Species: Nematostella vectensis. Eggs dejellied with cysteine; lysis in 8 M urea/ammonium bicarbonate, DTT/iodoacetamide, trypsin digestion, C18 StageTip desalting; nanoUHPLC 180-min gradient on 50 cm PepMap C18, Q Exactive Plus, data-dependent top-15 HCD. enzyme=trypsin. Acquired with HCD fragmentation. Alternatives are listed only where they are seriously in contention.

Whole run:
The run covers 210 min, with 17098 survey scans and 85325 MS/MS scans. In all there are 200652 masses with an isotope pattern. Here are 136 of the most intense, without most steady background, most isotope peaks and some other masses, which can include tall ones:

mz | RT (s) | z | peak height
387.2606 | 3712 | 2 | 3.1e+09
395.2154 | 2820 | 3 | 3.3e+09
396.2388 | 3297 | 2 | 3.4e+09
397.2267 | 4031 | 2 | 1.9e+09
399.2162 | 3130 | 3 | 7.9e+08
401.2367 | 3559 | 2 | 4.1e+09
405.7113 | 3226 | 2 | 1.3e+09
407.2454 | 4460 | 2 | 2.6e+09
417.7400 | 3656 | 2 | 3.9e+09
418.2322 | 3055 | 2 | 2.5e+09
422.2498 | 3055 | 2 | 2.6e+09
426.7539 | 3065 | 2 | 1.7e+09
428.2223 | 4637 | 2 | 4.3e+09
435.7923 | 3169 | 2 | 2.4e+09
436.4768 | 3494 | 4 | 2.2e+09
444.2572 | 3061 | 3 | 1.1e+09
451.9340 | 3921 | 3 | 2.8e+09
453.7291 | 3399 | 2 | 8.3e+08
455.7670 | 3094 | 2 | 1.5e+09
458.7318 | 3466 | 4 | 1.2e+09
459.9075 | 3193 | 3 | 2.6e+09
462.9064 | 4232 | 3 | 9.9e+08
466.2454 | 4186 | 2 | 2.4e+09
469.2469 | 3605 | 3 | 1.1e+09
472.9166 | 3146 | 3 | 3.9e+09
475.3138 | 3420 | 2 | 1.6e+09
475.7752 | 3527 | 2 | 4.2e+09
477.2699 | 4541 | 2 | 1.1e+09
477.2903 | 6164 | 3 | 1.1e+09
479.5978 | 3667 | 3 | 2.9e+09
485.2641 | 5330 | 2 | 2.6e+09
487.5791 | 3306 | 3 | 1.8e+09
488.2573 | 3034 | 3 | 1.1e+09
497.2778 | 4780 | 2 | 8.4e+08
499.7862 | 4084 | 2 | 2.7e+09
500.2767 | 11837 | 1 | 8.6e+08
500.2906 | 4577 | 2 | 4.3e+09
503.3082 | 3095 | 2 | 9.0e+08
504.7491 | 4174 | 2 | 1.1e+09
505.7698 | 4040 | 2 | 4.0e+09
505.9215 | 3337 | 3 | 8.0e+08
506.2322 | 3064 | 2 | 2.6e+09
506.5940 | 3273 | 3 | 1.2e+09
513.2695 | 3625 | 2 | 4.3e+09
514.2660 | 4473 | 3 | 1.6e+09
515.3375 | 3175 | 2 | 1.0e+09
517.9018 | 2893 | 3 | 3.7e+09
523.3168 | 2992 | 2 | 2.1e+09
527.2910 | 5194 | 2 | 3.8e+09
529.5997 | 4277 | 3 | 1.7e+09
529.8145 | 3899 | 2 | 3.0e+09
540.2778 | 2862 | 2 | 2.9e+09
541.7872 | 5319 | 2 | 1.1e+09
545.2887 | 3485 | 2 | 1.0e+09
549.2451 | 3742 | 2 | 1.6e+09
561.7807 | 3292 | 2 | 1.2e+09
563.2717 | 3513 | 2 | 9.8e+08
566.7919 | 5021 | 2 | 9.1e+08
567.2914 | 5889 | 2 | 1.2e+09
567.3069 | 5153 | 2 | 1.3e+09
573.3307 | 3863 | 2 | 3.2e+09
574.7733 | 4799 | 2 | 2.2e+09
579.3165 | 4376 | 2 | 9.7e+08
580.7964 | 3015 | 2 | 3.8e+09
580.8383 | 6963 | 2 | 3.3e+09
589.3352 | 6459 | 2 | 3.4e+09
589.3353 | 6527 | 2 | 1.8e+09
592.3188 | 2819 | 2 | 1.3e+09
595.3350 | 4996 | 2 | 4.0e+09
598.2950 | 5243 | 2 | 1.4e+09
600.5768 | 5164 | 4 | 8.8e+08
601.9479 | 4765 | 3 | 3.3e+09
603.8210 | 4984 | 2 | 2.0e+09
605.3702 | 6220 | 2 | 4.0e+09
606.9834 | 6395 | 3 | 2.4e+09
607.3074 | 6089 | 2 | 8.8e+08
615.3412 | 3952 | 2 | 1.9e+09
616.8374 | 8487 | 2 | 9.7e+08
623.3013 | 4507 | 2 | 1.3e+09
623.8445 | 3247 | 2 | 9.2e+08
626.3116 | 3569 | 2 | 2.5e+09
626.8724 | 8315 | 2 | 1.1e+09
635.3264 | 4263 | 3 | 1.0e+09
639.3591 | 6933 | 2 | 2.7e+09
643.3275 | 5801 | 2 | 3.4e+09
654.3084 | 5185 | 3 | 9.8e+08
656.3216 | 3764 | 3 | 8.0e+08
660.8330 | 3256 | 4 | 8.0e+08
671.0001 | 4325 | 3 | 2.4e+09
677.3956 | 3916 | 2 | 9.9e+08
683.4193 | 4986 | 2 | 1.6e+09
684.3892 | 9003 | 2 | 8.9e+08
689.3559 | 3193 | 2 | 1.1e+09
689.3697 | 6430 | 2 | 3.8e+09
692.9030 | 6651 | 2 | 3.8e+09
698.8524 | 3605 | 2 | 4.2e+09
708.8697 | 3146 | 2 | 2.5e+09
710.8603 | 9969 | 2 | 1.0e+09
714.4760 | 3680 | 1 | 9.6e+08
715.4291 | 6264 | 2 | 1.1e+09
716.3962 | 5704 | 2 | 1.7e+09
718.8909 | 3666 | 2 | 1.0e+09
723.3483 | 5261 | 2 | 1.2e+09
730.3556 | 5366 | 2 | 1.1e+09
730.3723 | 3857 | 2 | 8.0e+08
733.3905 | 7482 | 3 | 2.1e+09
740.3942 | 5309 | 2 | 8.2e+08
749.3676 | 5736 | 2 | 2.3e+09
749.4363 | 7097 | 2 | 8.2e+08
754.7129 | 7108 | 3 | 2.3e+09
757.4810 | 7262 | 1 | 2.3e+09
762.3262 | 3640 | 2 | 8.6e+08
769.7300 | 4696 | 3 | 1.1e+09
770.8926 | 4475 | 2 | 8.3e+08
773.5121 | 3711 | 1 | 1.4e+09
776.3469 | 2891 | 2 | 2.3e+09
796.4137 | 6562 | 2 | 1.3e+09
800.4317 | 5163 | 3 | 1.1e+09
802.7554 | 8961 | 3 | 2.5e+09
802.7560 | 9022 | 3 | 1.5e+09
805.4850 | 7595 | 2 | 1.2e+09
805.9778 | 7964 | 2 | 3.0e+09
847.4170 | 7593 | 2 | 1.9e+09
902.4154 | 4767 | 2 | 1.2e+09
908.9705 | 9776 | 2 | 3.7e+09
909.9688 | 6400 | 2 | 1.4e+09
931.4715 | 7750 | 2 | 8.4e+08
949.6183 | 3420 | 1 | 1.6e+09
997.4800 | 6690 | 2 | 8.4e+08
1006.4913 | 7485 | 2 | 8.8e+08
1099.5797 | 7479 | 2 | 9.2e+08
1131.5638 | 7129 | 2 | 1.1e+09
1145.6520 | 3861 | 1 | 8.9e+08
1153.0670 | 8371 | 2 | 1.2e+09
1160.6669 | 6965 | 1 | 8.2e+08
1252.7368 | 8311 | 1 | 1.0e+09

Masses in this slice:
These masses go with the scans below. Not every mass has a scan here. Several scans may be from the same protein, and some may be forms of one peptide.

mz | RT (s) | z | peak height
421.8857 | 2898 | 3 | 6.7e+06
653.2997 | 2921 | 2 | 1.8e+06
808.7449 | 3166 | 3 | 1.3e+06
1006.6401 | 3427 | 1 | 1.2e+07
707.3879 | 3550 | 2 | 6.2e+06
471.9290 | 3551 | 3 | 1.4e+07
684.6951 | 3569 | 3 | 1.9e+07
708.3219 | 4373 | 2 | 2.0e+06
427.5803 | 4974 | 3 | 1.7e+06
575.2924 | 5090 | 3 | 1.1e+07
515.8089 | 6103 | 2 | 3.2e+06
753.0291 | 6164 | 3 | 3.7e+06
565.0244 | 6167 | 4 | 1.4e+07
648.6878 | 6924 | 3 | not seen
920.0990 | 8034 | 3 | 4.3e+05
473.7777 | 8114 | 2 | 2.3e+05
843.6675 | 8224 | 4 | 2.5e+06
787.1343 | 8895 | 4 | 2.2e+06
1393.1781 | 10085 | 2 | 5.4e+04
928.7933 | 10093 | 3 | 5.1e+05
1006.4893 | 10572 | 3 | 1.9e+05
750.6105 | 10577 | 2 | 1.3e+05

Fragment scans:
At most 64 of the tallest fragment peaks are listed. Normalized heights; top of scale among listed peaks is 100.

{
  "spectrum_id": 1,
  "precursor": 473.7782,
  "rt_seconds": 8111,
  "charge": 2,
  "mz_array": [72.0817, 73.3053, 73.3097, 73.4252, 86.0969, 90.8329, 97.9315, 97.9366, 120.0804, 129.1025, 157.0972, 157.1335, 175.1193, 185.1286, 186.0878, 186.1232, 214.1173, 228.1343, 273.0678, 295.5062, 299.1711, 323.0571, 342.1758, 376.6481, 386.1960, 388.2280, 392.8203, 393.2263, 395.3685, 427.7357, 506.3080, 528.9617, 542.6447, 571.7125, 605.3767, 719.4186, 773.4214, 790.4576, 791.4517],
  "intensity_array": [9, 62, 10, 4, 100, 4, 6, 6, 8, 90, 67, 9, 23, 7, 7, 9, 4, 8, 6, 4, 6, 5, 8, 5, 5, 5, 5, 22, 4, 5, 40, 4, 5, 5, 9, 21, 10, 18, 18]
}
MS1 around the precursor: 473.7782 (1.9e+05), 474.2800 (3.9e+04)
Fragment annotation: 175.1193 y1 +R | 393.2263 y3 +FA | 506.3080 y4 +L | 605.3767 y5 +V | 719.4186 y6 +N | 790.4576 y7 +A | 157.0972 b1 +(carb)-L | 228.1343 b2 +A | 342.1758 b3 +N | 129.1025 a1 | 186.0878 int. AN | 186.1232 int. NV-CO | 214.1173 int. NV | 72.0817 imm V | 86.0969 imm L/I | 120.0804 imm F
Sequences that fit:
- (carb)-LANVLFAR [high, 90%]

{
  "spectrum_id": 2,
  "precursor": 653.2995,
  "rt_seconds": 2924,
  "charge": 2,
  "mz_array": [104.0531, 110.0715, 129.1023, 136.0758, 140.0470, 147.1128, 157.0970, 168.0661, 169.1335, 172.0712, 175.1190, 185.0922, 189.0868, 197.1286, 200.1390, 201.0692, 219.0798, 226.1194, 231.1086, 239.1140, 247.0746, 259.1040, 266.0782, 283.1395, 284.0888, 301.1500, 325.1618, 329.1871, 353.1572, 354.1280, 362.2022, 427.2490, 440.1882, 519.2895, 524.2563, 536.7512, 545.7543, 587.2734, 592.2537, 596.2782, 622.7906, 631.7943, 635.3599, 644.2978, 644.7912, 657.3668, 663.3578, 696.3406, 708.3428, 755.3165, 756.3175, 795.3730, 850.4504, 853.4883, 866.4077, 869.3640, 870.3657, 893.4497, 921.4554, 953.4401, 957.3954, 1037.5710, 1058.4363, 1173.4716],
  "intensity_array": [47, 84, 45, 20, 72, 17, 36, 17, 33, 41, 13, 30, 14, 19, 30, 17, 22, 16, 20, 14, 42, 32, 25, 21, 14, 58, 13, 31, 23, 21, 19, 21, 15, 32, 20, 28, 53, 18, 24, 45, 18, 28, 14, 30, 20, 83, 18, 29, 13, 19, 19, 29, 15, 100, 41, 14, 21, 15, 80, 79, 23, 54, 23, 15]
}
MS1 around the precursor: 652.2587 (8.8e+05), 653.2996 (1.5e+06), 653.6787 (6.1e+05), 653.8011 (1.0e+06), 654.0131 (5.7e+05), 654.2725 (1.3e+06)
Fragment annotation: 175.1190 y1 +R | 708.3428 y7 | 795.3730 y8 +S | 866.4077 y9 +A | 953.4401 y10 +S | 545.7543 y11(2+) +H | 596.2782 y12(2+) +T | 353.1572 b3 +(carb)-ATH | 440.1882 b4 +S | 536.7512 y11-H2O(2+) | 587.2734 y12-H2O(2+) | 325.1618 a3 | 644.2978 parent-H2O(2+) | 644.7912 parent-NH3(2+) | 110.0715 imm H
Sequences that fit:
- (carb)-ATHSASFGQGSGR [moderate, 65%]

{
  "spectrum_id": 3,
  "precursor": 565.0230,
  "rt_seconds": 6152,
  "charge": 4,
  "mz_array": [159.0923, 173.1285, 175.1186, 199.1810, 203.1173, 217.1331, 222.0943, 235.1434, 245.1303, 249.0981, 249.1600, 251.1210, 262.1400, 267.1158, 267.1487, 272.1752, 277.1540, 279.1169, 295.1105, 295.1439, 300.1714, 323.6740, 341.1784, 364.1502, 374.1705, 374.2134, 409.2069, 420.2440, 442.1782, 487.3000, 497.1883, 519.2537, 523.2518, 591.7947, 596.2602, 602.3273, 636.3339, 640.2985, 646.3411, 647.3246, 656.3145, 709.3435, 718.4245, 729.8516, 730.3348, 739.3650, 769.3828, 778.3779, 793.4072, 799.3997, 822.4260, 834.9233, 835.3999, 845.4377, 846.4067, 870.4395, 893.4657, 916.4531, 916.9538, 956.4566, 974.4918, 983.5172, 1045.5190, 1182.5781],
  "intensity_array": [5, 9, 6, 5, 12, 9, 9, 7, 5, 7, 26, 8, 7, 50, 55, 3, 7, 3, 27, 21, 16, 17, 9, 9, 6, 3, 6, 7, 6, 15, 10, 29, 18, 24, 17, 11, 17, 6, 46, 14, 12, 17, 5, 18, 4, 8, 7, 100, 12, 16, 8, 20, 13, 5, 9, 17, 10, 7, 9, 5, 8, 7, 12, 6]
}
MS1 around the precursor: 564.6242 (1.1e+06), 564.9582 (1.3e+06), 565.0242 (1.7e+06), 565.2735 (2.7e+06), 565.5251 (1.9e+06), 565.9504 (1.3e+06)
Fragment annotation: 175.1186 y1 +R | 374.2134 y3 +QA | 487.3000 y4 +L | 602.3273 y5 +D | 845.4377 y7 +DK | 974.4918 y8 +E | 1045.5190 y9 +A | 1182.5781 y10 +H | 591.7947 y10(2+) | 656.3145 y11(2+) +E | 729.8516 y12(2+) +F | 778.3779 y13(2+) +P | 519.2537 y13(3+) | 834.9233 y14(2+) +L | 916.4531 y15(2+) +Y | 295.1439 b2 +FF | 769.3828 y13-H2O(2+) | 267.1487 a2 | 217.1331 int. PF-CO | 245.1303 int. PF | 249.1600 int. YL-CO | 251.1210 int. FM-CO | 267.1158 int. MY-CO | 277.1540 int. YL | 279.1169 int. FM | 295.1105 int. MY | 374.1705 int. PFE | 442.1782 int. FMY | 916.9538 y15(2+) M+1
Sequences that fit:
- FFMYLPFEHAEDKDLQAR [very high, 99%]
Likely co-fragmented peptide: AC(cam)QHVILAYLNFDK, charge 3, m/z 564.63; its peaks: 262.1400 y2 | 409.2069 y3 | 497.1883 b4 | 523.2518 y4 | 596.2602 b5 | 636.3339 y5 | 709.3435 b6 | 799.3997 y6 | 822.4260 b7 | 870.4395 y7 | 893.4657 b8 | 983.5172 y8

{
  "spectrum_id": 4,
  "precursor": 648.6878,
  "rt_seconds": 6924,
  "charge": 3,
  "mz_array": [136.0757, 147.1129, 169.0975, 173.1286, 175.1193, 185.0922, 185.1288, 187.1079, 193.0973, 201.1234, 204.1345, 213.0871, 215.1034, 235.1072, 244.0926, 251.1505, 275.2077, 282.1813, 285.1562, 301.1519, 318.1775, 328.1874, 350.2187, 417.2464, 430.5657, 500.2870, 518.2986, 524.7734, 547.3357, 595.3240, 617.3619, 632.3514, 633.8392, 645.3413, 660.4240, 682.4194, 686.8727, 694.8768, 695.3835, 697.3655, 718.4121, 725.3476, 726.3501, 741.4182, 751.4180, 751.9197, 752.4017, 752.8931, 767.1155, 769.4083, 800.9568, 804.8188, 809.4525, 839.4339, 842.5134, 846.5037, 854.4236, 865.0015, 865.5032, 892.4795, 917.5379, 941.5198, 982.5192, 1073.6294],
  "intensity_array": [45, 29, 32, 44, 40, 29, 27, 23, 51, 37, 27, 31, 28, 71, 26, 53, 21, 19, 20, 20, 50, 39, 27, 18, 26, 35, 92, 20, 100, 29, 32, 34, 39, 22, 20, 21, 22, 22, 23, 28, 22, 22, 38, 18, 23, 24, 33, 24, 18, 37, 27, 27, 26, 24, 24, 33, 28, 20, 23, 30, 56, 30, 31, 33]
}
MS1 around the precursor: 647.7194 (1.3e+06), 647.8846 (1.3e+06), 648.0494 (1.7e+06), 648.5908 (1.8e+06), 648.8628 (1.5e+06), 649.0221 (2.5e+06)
Fragment annotation: 175.1193 y1 +R | 547.3357 y4 +PFK | 660.4240 y5 +I | 846.5037 y6 +W | 917.5379 y7 +A | 1073.6294 y9 +GV | 752.4017 y13(2+) | 215.1034 b2 +VD | 328.1874 b3 +I | 187.1079 a2
Sequences that fit:
- VDILMNNAGVAWIPFKR [very high, 99%]

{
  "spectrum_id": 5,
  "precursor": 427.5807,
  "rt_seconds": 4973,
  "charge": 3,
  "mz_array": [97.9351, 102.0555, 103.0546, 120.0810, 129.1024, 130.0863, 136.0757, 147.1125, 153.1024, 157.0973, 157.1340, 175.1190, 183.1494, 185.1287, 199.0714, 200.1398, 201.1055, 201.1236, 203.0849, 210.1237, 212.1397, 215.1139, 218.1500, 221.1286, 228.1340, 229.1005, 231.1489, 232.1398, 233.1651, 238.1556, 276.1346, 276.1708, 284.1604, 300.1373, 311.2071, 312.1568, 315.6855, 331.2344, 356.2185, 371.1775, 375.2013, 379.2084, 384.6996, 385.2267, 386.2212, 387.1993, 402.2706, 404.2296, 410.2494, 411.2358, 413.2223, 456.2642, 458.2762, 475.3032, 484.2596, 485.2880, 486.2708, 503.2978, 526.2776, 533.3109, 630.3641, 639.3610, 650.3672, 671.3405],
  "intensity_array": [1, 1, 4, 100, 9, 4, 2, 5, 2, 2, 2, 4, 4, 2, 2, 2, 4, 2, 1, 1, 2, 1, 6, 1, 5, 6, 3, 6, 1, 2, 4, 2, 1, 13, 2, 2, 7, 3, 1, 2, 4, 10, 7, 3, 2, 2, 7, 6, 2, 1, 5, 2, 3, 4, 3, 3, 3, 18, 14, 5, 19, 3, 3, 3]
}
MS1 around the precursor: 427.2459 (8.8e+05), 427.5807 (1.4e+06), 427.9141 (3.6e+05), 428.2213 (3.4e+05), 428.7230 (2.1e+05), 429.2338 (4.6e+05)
Fragment annotation: 147.1125 y1 +K | 218.1500 y2 +A | 331.2344 y3 +L | 402.2706 y4 +A | 533.3109 y5 +M | 630.3641 y6 +P | 315.6855 y6(2+) | 276.1708 b2 +KF | 404.2296 b3 +Q | 503.2978 b4 +V | 650.3672 b5 +F | 129.1024 y1-H2O | 130.0863 y1-NH3 | 200.1398 y2-H2O | 201.1236 y2-NH3 | 386.2212 b3-H2O | 387.1993 b3-NH3 | 485.2880 b4-H2O | 486.2708 b4-NH3 | 475.3032 a4 | 157.1340 int. AL-CO | 185.1287 int. AL | 201.1055 int. PM-CO | 203.0849 int. MA | 228.1340 int. QV | 229.1005 int. PM | 276.1346 int. FQ | 300.1373 int. PMA | 375.2013 int. FQV | 413.2223 int. PMAL | 484.2596 int. PMALA | 120.0810 imm F
Sequences that fit:
- KFQVFPMALAK via the M+1 peak [very high, 99%]

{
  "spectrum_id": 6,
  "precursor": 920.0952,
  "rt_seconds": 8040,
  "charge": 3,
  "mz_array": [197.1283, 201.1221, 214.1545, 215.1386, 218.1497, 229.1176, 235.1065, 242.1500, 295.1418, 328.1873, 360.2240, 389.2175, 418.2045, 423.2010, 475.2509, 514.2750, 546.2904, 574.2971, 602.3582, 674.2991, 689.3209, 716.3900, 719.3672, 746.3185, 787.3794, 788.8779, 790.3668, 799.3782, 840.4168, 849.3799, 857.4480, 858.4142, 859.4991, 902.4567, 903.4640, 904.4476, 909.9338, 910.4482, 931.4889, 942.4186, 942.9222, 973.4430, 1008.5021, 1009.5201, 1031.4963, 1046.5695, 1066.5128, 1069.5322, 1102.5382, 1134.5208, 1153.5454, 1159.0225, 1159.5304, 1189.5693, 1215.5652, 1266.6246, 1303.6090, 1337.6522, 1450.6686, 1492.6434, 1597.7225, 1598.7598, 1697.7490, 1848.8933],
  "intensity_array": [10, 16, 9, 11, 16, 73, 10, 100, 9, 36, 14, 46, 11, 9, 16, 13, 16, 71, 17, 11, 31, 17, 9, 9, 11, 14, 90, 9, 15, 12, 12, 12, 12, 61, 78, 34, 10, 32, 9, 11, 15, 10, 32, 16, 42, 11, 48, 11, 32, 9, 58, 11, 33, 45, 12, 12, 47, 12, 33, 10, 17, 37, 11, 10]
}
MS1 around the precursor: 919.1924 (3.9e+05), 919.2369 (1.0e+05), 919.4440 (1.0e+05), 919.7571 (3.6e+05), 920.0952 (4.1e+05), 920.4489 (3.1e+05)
Fragment annotation: 218.1497 y2 +AK | 602.3582 y5 +IRD | 903.4640 y7 +WD | 1697.7490 y14 | 849.3799 y14(2+) | 942.4186 y15(2+) +W | 229.1176 b2 +VE | 328.1873 b3 +V | 719.3672 b6 +LYN(deam) | 857.4480 b8-H2O | 858.4142 b8-NH3 | 201.1221 a2 | 942.9222 y15(2+) M+1
Sequences that fit:
- VEVLYN(deam)GVWGTVC(cam)DDFWDIRDAK [moderate, 80%]
- VEVLYNGVWGTVC(cam)DDFWDIRDAK via the M+1 peak [very low, 5%]

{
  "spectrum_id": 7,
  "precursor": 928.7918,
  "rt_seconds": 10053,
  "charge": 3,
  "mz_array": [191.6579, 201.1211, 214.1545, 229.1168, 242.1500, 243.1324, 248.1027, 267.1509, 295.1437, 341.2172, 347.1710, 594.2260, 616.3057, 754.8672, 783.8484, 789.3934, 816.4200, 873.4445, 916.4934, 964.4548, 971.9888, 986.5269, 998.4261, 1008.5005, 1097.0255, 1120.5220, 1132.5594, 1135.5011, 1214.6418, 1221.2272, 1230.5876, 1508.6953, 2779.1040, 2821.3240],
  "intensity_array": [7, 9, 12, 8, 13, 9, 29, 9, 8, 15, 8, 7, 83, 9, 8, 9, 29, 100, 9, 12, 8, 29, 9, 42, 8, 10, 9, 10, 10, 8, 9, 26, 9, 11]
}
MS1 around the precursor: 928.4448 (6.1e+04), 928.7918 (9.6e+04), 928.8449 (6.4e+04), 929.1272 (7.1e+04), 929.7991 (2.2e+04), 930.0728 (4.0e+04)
Fragment annotation: 616.3057 y5 | 816.4200 y7 +SL | 873.4445 y8 +G | 986.5269 y9 +L | 1214.6418 y11 +EV | 295.1437 b2 +FF | 267.1509 a2 | 229.1168 int. EV | 243.1324 int. IE
Sequences that fit:
- FFEGSPPEMYSALIEVLGSLPENTR via the M+1 peak [high, 90%]

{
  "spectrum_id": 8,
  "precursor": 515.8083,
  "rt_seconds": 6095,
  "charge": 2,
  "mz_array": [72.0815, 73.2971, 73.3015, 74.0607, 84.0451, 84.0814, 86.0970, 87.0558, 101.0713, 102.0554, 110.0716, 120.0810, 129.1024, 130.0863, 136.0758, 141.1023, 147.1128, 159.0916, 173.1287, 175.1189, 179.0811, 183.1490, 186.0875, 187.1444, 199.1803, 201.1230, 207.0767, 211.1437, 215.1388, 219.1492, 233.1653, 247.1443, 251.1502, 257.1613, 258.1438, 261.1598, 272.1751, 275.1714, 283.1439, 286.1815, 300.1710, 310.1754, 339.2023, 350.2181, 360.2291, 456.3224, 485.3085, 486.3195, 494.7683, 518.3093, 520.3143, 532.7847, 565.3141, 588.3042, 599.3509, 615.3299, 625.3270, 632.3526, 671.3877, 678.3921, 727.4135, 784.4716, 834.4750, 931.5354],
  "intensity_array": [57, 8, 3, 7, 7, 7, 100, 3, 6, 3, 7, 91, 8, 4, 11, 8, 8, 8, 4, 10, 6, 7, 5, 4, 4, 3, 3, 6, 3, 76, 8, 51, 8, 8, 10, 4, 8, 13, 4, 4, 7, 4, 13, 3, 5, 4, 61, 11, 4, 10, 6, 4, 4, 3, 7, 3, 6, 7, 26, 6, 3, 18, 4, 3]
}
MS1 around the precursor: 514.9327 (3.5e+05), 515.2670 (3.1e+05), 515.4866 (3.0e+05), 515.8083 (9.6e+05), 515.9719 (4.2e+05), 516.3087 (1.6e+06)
Fragment annotation: 147.1128 y1 +K | 275.1714 y2 +Q | 485.3085 y4 +PI | 671.3877 y5 +W | 784.4716 y6 +L | 931.5354 y7 +F | 247.1443 b2 +VF | 360.2291 b3 +L | 129.1024 y1-H2O | 130.0863 y1-NH3 | 257.1613 y2-H2O | 258.1438 y2-NH3 | 219.1492 a2 | 183.1490 int. PI-CO | 211.1437 int. PI | 233.1653 int. FL-CO | 261.1598 int. FL | 272.1751 int. LW-CO | 300.1710 int. LW | 339.2023 int. PIQ | 72.0815 imm V | 84.0451 imm Q-NH3 | 84.0814 imm K-NH3 | 86.0970 imm L/I | 101.0713 imm Q | 120.0810 imm F | 159.0916 imm W
Sequences that fit:
- VFLWPIQK [very high, 99%]

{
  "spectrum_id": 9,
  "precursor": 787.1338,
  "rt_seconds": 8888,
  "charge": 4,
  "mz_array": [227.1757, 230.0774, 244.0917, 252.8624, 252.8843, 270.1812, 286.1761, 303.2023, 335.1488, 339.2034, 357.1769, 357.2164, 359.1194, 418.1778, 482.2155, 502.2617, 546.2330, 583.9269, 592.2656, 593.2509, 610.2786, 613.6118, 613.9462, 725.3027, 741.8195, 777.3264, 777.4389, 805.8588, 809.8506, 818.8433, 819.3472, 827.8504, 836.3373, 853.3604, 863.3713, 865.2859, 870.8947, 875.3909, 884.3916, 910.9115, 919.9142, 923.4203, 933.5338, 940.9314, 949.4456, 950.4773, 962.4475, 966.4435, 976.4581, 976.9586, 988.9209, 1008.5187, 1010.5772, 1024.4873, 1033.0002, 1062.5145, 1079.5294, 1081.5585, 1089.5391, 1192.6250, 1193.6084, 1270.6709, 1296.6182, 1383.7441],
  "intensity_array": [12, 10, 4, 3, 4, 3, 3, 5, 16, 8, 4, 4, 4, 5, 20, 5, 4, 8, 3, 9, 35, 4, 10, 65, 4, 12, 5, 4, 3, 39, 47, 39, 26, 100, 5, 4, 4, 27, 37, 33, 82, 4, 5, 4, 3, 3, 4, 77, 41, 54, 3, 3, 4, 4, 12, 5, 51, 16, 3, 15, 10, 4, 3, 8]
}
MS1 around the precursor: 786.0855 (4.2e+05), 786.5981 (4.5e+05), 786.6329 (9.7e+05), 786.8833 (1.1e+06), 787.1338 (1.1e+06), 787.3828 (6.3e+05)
Fragment annotation: 335.1488 y2 +C(cam)R | 482.2155 y3 +F | 610.2786 y4 +Q | 725.3027 y5 +D | 853.3604 y6 +Q | 966.4435 y7 +L | 1079.5294 y8 +I | 1192.6250 y9 +I | 230.0774 b2 +ND | 359.1194 b3 +E | 741.8195 b12(2+) | 777.3264 b13(2+) +A | 827.8504 b14(2+) +T | 884.3916 b15(2+) +L | 919.9142 b16(2+) +A | 613.6118 b16(3+) | 976.4581 b17(2+) +L | 1033.0002 b18(2+) +I | 1089.5391 b19(2+) +I | 592.2656 y4-H2O | 593.2509 y4-NH3 | 836.3373 y6-NH3 | 418.1778 y6-H2O(2+) | 1062.5145 y8-NH3 | 818.8433 b14-H2O(2+) | 819.3472 b14-NH3(2+) | 875.3909 b15-H2O(2+) | 910.9115 b16-H2O(2+) | 1024.4873 b18-NH3(2+) | 227.1757 int. LI | 244.0917 int. QD | 286.1761 int. ATL | 357.1769 int. LQD | 613.9462 b16(3+) M+1 | 976.9586 b17(2+) M+1
Sequences that fit:
- NDELKHWEEDADATLALIILQDQFC(cam)R via the M+2 peak [very high, 99%]

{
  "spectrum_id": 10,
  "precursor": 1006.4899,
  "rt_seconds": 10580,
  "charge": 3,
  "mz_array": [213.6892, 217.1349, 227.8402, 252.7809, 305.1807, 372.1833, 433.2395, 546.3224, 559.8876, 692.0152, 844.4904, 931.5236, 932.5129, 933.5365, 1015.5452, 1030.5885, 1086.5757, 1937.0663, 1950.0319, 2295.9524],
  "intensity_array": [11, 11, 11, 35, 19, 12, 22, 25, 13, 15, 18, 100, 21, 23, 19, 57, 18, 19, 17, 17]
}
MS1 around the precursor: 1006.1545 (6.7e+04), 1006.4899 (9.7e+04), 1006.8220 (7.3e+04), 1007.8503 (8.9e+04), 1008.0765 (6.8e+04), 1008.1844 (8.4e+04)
Fragment annotation: 305.1807 y3 +SAK | 433.2395 y4 +Q | 546.3224 y5 +I | 844.4904 y8 +NAL | 931.5236 y9 +S | 1030.5885 y10 +V
Sequences that fit:
- EMGPFEEVFAGLEEM(ox)NSAVSNALIQSAK via the M+3 peak [very low, 30%]
- EM(ox)GPFEEVFAGLEEMNSAVSNALIQSAK via the M+3 peak [very low, 25%]

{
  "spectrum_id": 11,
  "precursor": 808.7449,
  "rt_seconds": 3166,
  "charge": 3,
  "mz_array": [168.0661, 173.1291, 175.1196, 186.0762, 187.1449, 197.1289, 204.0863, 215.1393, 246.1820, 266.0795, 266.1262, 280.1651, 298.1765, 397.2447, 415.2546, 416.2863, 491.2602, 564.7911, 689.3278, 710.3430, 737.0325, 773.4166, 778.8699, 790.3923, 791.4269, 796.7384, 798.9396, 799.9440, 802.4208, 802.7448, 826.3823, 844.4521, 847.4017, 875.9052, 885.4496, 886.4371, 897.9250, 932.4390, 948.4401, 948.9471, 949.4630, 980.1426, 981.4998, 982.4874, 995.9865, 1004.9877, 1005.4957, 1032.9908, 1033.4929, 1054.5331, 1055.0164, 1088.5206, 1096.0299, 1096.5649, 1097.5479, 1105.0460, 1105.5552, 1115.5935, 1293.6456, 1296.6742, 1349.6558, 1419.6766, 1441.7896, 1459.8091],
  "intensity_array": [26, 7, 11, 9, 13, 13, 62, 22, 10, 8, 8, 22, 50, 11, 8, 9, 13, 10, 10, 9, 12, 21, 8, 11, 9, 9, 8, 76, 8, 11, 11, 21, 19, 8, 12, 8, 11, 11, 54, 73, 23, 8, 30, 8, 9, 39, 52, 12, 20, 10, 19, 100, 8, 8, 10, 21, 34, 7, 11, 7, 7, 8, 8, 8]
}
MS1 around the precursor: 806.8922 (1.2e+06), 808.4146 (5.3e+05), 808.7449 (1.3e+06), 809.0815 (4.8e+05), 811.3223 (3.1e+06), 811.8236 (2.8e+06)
Fragment annotation: 246.1820 y2 +VK | 416.2863 y4 +GL | 773.4166 y8 | 844.4521 y9 +A | 491.2602 y10(2+) +H | 1419.6766 y13 +HWD | 710.3430 y13(2+) | 778.8699 y14(2+) +H | 847.4017 y15(2+) +H | 897.9250 y16(2+) +T | 948.4401 y17(2+) +T | 1004.9877 y18(2+) +L | 1054.5331 y19(2+) +V | 1105.0460 y20(2+) +T | 737.0325 y20(3+) | 215.1393 b2 +LT | 415.2546 b4 +TV | 790.3923 b13(2+) | 1032.9908 b19(2+) | 995.9865 y18-H2O(2+) | 197.1289 b2-H2O | 298.1765 b3-H2O | 397.2447 b4-H2O | 187.1449 a2 | 802.7448 parent-NH3(3+) | 266.1262 int. HAG | 948.9471 y17(2+) M+1 | 1005.4957 y18(2+) M+1 | 1033.4929 b19(2+) M+1 | 1105.5552 y20(2+) M+1
Sequences that fit:
- LTTVLTTHHHWDHAGGNEGLVK via the M+1 peak [very high, 99%]

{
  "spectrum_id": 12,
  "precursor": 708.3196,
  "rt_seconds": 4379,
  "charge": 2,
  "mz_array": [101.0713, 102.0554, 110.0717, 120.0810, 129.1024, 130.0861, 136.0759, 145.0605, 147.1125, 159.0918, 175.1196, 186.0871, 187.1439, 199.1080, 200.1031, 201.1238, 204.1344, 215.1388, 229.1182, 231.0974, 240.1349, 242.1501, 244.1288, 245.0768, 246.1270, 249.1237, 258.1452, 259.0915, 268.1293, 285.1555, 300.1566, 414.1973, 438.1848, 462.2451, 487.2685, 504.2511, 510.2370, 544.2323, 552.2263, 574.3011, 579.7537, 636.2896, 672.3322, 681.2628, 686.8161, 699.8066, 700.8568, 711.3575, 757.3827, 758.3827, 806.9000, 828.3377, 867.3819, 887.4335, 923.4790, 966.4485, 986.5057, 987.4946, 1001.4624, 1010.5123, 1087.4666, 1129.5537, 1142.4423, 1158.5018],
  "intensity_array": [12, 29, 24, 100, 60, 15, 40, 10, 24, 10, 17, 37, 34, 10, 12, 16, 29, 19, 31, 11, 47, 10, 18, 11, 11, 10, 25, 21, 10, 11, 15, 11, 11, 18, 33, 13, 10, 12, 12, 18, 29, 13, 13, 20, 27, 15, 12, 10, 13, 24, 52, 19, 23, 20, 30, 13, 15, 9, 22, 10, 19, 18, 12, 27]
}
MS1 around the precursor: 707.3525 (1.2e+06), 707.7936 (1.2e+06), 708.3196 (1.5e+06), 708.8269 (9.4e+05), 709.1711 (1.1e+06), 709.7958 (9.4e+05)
Fragment annotation: 147.1125 y1 +K | 204.1344 y2 +G | 487.2685 y4 +PW | 574.3011 y5 +S | 711.3575 y6 +H | 1087.4666 y9 +DC(cam)T | 544.2323 y9(2+) | 1158.5018 y10 +A | 579.7537 y10(2+) | 636.2896 y11(2+) +I | 145.0605 b1 +(carb)-T | 258.1452 b2 +I | 129.1024 y1-H2O | 130.0861 y1-NH3 | 240.1349 b2-H2O | 699.8066 parent-NH3(2+) | 300.1566 int. IAD | 110.0717 imm H | 159.0918 imm W
Sequences that fit:
- (carb)-TIADC(cam)THSPWGK [high, 85%]

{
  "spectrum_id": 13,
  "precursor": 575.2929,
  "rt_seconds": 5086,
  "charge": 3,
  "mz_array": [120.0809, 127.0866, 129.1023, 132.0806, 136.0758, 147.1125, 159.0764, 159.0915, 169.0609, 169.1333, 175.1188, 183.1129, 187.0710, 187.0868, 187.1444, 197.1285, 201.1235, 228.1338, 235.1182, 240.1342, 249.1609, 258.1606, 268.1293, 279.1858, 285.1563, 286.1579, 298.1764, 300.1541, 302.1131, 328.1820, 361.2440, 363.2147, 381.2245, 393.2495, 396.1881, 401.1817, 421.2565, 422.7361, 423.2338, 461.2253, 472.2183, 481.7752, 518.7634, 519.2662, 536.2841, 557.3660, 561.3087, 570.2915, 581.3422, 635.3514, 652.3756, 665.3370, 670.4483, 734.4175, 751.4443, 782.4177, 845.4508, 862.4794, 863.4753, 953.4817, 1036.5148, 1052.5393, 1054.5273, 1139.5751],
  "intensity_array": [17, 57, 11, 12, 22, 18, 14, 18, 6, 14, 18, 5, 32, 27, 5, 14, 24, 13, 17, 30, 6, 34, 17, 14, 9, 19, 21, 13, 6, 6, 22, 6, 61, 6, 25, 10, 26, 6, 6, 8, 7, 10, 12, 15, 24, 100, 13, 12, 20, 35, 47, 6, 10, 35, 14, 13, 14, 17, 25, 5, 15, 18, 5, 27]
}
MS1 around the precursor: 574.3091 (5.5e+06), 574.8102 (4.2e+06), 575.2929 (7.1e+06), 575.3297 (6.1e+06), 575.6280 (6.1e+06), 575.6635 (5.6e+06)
Fragment annotation: 147.1125 y1 +K | 381.2245 y3 +PH | 581.3422 y5 +SL | 652.3756 y6 +A | 751.4443 y7 +V | 1052.5393 y10 +GDE | 1139.5751 y11 +S | 570.2915 y11(2+) | 286.1579 b2 +VW | 401.1817 b3 +D | 472.2183 b4 +A | 129.1023 y1-H2O | 363.2147 y3-H2O | 635.3514 y6-NH3 | 734.4175 y7-NH3 | 862.4794 y8-H2O | 863.4753 y8-NH3 | 258.1606 a2 | 298.1764 int. SLP | 300.1541 int. DAL | 159.0915 imm W
Sequences that fit:
- VWDALSGDEVASLPHK [very high, 99%]

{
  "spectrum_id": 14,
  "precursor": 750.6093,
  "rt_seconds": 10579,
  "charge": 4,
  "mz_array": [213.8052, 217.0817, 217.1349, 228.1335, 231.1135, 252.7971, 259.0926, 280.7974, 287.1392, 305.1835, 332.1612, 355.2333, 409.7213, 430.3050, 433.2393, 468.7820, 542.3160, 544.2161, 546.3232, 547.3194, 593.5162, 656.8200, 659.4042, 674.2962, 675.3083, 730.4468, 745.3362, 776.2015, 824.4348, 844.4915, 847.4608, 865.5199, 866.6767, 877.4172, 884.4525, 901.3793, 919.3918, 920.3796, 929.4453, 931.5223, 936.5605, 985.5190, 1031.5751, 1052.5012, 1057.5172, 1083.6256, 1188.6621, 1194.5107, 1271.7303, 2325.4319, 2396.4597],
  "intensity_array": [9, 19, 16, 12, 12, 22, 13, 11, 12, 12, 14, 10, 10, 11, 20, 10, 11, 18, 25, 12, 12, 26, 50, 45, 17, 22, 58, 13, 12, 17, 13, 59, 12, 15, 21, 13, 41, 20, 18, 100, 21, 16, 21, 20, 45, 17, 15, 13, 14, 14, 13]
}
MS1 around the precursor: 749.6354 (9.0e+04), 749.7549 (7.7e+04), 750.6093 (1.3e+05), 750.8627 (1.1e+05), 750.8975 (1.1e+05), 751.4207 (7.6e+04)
Fragment annotation: 305.1835 y3 +SAK | 433.2393 y4 +Q | 546.3232 y5 +I | 659.4042 y6 +L | 730.4468 y7 +A | 844.4915 y8 +N | 931.5223 y9 +S | 1188.6621 y12 +SAV | 919.3918 b8 | 1194.5107 b11 +FAG | 1083.6256 y11-H2O | 542.3160 y11-H2O(2+) | 544.2161 b5-H2O | 901.3793 b8-H2O | 355.2333 int. LIQ
Sequences that fit:
- EMGPFEEVFAGLEEMNSAVSNALIQSAK via the M+1 peak [high, 85%]
- EMGPFEEVFAGLEEMN(deam)SAVSNALIQSAK [very low, 5%]

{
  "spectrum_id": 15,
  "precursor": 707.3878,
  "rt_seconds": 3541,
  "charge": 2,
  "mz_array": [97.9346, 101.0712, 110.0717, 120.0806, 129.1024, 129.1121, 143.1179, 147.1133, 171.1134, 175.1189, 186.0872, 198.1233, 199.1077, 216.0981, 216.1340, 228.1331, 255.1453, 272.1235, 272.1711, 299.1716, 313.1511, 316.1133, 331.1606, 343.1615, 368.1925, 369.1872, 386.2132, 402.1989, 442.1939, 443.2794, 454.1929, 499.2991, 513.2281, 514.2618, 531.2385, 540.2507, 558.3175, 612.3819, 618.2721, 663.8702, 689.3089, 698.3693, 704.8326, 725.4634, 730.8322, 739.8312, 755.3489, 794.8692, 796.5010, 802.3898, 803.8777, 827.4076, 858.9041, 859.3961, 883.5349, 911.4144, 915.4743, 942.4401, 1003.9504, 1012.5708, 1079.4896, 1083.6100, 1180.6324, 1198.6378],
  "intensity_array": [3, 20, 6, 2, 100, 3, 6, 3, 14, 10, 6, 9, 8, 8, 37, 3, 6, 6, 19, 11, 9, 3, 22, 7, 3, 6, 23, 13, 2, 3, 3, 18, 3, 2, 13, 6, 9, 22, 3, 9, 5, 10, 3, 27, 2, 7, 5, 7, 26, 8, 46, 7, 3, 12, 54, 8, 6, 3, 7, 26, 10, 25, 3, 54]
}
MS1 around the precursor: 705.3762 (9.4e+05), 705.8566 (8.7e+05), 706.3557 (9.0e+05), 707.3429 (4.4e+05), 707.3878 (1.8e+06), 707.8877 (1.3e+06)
Fragment annotation: 175.1189 y1 +R | 272.1711 y2 +P | 386.2132 y3 +N | 499.2991 y4 +I | 612.3819 y5 +L | 725.4634 y6 +L | 796.5010 y7 +A | 883.5349 y8 +S | 1012.5708 y9 +E | 1083.6100 y10 +A | 1198.6378 y11 +D | 663.8702 y12(2+) +K | 216.1340 b2 +SK | 331.1606 b3 +D | 402.1989 b4 +A | 531.2385 b5 +E | 618.2721 b6 +S | 689.3089 b7 +A | 802.3898 b8 +L | 915.4743 b9 +L | 255.1453 y2-NH3 | 369.1872 y3-NH3 | 1180.6324 y11-H2O | 198.1233 b2-H2O | 199.1077 b2-NH3 | 313.1511 b3-H2O | 513.2281 b5-H2O | 228.1331 int. IN | 316.1133 int. DAE | 129.1121 imm R
Sequences that fit:
- SKDAESALLINPR [very high, 99%]
Likely co-fragmented peptide: LGQSQPTSLEHDMETYRK, charge 3, m/z 707.34; its peaks: 147.1133 y1 | 171.1134 b2 | 299.1716 b3 | 514.2618 b5 | 827.4076 y6 | 1079.4896 y8

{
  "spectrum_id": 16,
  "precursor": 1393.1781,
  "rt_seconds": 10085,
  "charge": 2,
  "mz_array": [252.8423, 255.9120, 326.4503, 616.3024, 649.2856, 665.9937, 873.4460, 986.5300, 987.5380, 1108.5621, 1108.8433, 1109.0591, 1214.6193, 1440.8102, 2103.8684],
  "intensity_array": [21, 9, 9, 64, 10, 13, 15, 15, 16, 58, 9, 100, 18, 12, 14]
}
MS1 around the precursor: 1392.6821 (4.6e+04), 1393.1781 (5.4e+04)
Fragment annotation: 616.3024 y5 | 873.4460 y8 +GSL | 986.5300 y9 +L | 1214.6193 y11 +EV | 1440.8102 y13 +LI | 1108.5621 y20(2+) | 987.5380 y9 M+1 | 1109.0591 y20(2+) M+1
Sequences that fit:
- FFEGSPPEMYSALIEVLGSLPENTR via the M+2 peak [high, 90%]

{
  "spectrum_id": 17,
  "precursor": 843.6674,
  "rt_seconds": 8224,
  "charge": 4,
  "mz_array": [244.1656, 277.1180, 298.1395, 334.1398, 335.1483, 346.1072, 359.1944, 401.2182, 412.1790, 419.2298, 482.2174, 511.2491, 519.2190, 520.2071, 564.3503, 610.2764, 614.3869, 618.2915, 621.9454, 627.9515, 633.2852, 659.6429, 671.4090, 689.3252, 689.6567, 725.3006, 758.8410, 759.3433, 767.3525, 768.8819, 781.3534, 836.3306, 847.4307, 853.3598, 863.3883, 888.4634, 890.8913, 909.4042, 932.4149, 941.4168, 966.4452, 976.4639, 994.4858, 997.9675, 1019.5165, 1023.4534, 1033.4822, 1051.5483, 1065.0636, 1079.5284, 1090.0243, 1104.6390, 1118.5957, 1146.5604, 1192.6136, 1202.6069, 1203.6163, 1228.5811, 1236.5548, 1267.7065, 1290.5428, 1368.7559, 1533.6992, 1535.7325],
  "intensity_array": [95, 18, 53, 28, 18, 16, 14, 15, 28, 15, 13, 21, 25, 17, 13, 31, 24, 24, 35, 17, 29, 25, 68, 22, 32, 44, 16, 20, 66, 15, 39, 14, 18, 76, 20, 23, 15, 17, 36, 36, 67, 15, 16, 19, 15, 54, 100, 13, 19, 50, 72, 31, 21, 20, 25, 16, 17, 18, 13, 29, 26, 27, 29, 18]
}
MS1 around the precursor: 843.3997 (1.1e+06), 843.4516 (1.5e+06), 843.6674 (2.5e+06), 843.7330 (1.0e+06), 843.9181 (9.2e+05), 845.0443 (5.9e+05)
Fragment annotation: 335.1483 y2 +C(cam)R | 482.2174 y3 +F | 610.2764 y4 +Q | 725.3006 y5 +D | 853.3598 y6 +Q | 966.4452 y7 +L | 1079.5284 y8 +I | 1192.6136 y9 +I | 890.8913 b15(2+) | 941.4168 b16(2+) +T | 627.9515 b16(3+) | 997.9675 b17(2+) +L | 1033.4822 b18(2+) +A | 689.3252 b18(3+) | 1090.0243 b19(2+) +L | 1146.5604 b20(2+) +I | 836.3306 y6-NH3 | 932.4149 b16-H2O(2+) | 519.2190 int. QDQF | 689.6567 b18(3+) M+1
Sequences that fit:
- ARNDELKHWEEDADATLALIILQDQFC(cam)R via the M+1 peak [high, 90%]

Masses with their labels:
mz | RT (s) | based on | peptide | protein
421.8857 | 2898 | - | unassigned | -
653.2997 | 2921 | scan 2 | (carb)-ATHSASFGQGSGR (uncertain) | SRCR domain-containing protein (A7STB9), if the peptide is right
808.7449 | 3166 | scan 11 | LTTVLTTHHHWDHAGGNEGLVK via the M+1 peak | hydroxyacylglutathione hydrolase (A7RKI7)
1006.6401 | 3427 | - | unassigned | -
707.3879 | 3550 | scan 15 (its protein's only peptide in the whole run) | SKDAESALLINPR | C2 domain-containing protein (A7T7Y4) (rests on one peptide)
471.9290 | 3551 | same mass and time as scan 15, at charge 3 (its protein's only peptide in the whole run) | SKDAESALLINPR | C2 domain-containing protein (A7T7Y4) (rests on one peptide)
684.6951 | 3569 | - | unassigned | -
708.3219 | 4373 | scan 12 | (carb)-TIADC(cam)THSPWGK | SRCR domain-containing protein (A7STB9)
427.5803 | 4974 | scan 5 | KFQVFPMALAK via the M+1 peak | Uncharacterized protein (A7SXZ3)
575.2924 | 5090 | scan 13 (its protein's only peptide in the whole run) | VWDALSGDEVASLPHK | Serine-threonine kinase receptor-associated protein (A7T8I0) (rests on one peptide)
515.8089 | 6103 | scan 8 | VFLWPIQK | Uncharacterized protein (A7SJM9)
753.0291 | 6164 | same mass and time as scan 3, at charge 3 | FFMYLPFEHAEDKDLQAR | DUF924-domain-containing protein (A7SLK6)
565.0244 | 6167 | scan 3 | FFMYLPFEHAEDKDLQAR | DUF924-domain-containing protein (A7SLK6)
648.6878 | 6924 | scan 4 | VDILMNNAGVAWIPFKR | Uncharacterized protein (A7SJM9)
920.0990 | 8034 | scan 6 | VEVLYN(deam)GVWGTVC(cam)DDFWDIRDAK (uncertain) | SRCR domain-containing protein (A7STB9)
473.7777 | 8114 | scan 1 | (carb)-LANVLFAR | Uncharacterized protein (A7SJM9)
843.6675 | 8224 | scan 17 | ARNDELKHWEEDADATLALIILQDQFC(cam)R via the M+1 peak | DUF924-domain-containing protein (A7SLK6)
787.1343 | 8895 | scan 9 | NDELKHWEEDADATLALIILQDQFC(cam)R via the M+2 peak | DUF924-domain-containing protein (A7SLK6)
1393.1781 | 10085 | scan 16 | FFEGSPPEMYSALIEVLGSLPENTR via the M+2 peak | hydroxyacylglutathione hydrolase (A7RKI7)
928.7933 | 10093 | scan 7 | FFEGSPPEMYSALIEVLGSLPENTR via the M+1 peak | hydroxyacylglutathione hydrolase (A7RKI7)
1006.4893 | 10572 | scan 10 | EMGPFEEVFAGLEEM(ox)NSAVSNALIQSAK via the M+3 peak (only a guess) | Uncharacterized protein (A7SXZ3), if the peptide is right
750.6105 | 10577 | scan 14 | EMGPFEEVFAGLEEMNSAVSNALIQSAK via the M+1 peak | Uncharacterized protein (A7SXZ3)

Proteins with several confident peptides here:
- Scans 1, 4 and 8: 3 peptides of Uncharacterized protein (NEMVEDRAFT_v1g190533, A7SJM9). These scans cover residues 117-133, 204-211 and 248-255 of its 316 residues.
- Scans 3, 9 and 17: 3 peptides of DUF924-domain-containing protein (NEMVEDRAFT_v1g214160, A7SLK6). These scans cover residues 101-128 and 168-185 of its 254 residues.
- Scans 5 and 14: 2 peptides of Uncharacterized protein (NEMVEDRAFT_v1g248025, A7SXZ3). These scans cover residues 71-98 and 228-238 of its 319 residues. Scan 10 may belong here too.
- Scans 6 and 12: 2 peptides of SRCR domain-containing protein (NEMVEDRAFT_v1g130928, A7STB9). These scans cover residues 238-260 and 300-311 of its 326 residues. Scan 2 may belong here too.
- Scans 7, 11 and 16: 2 peptides of hydroxyacylglutathione hydrolase (NEMVEDRAFT_v1g84777, A7RKI7). These scans cover residues 47-68 and 143-167 of its 256 residues.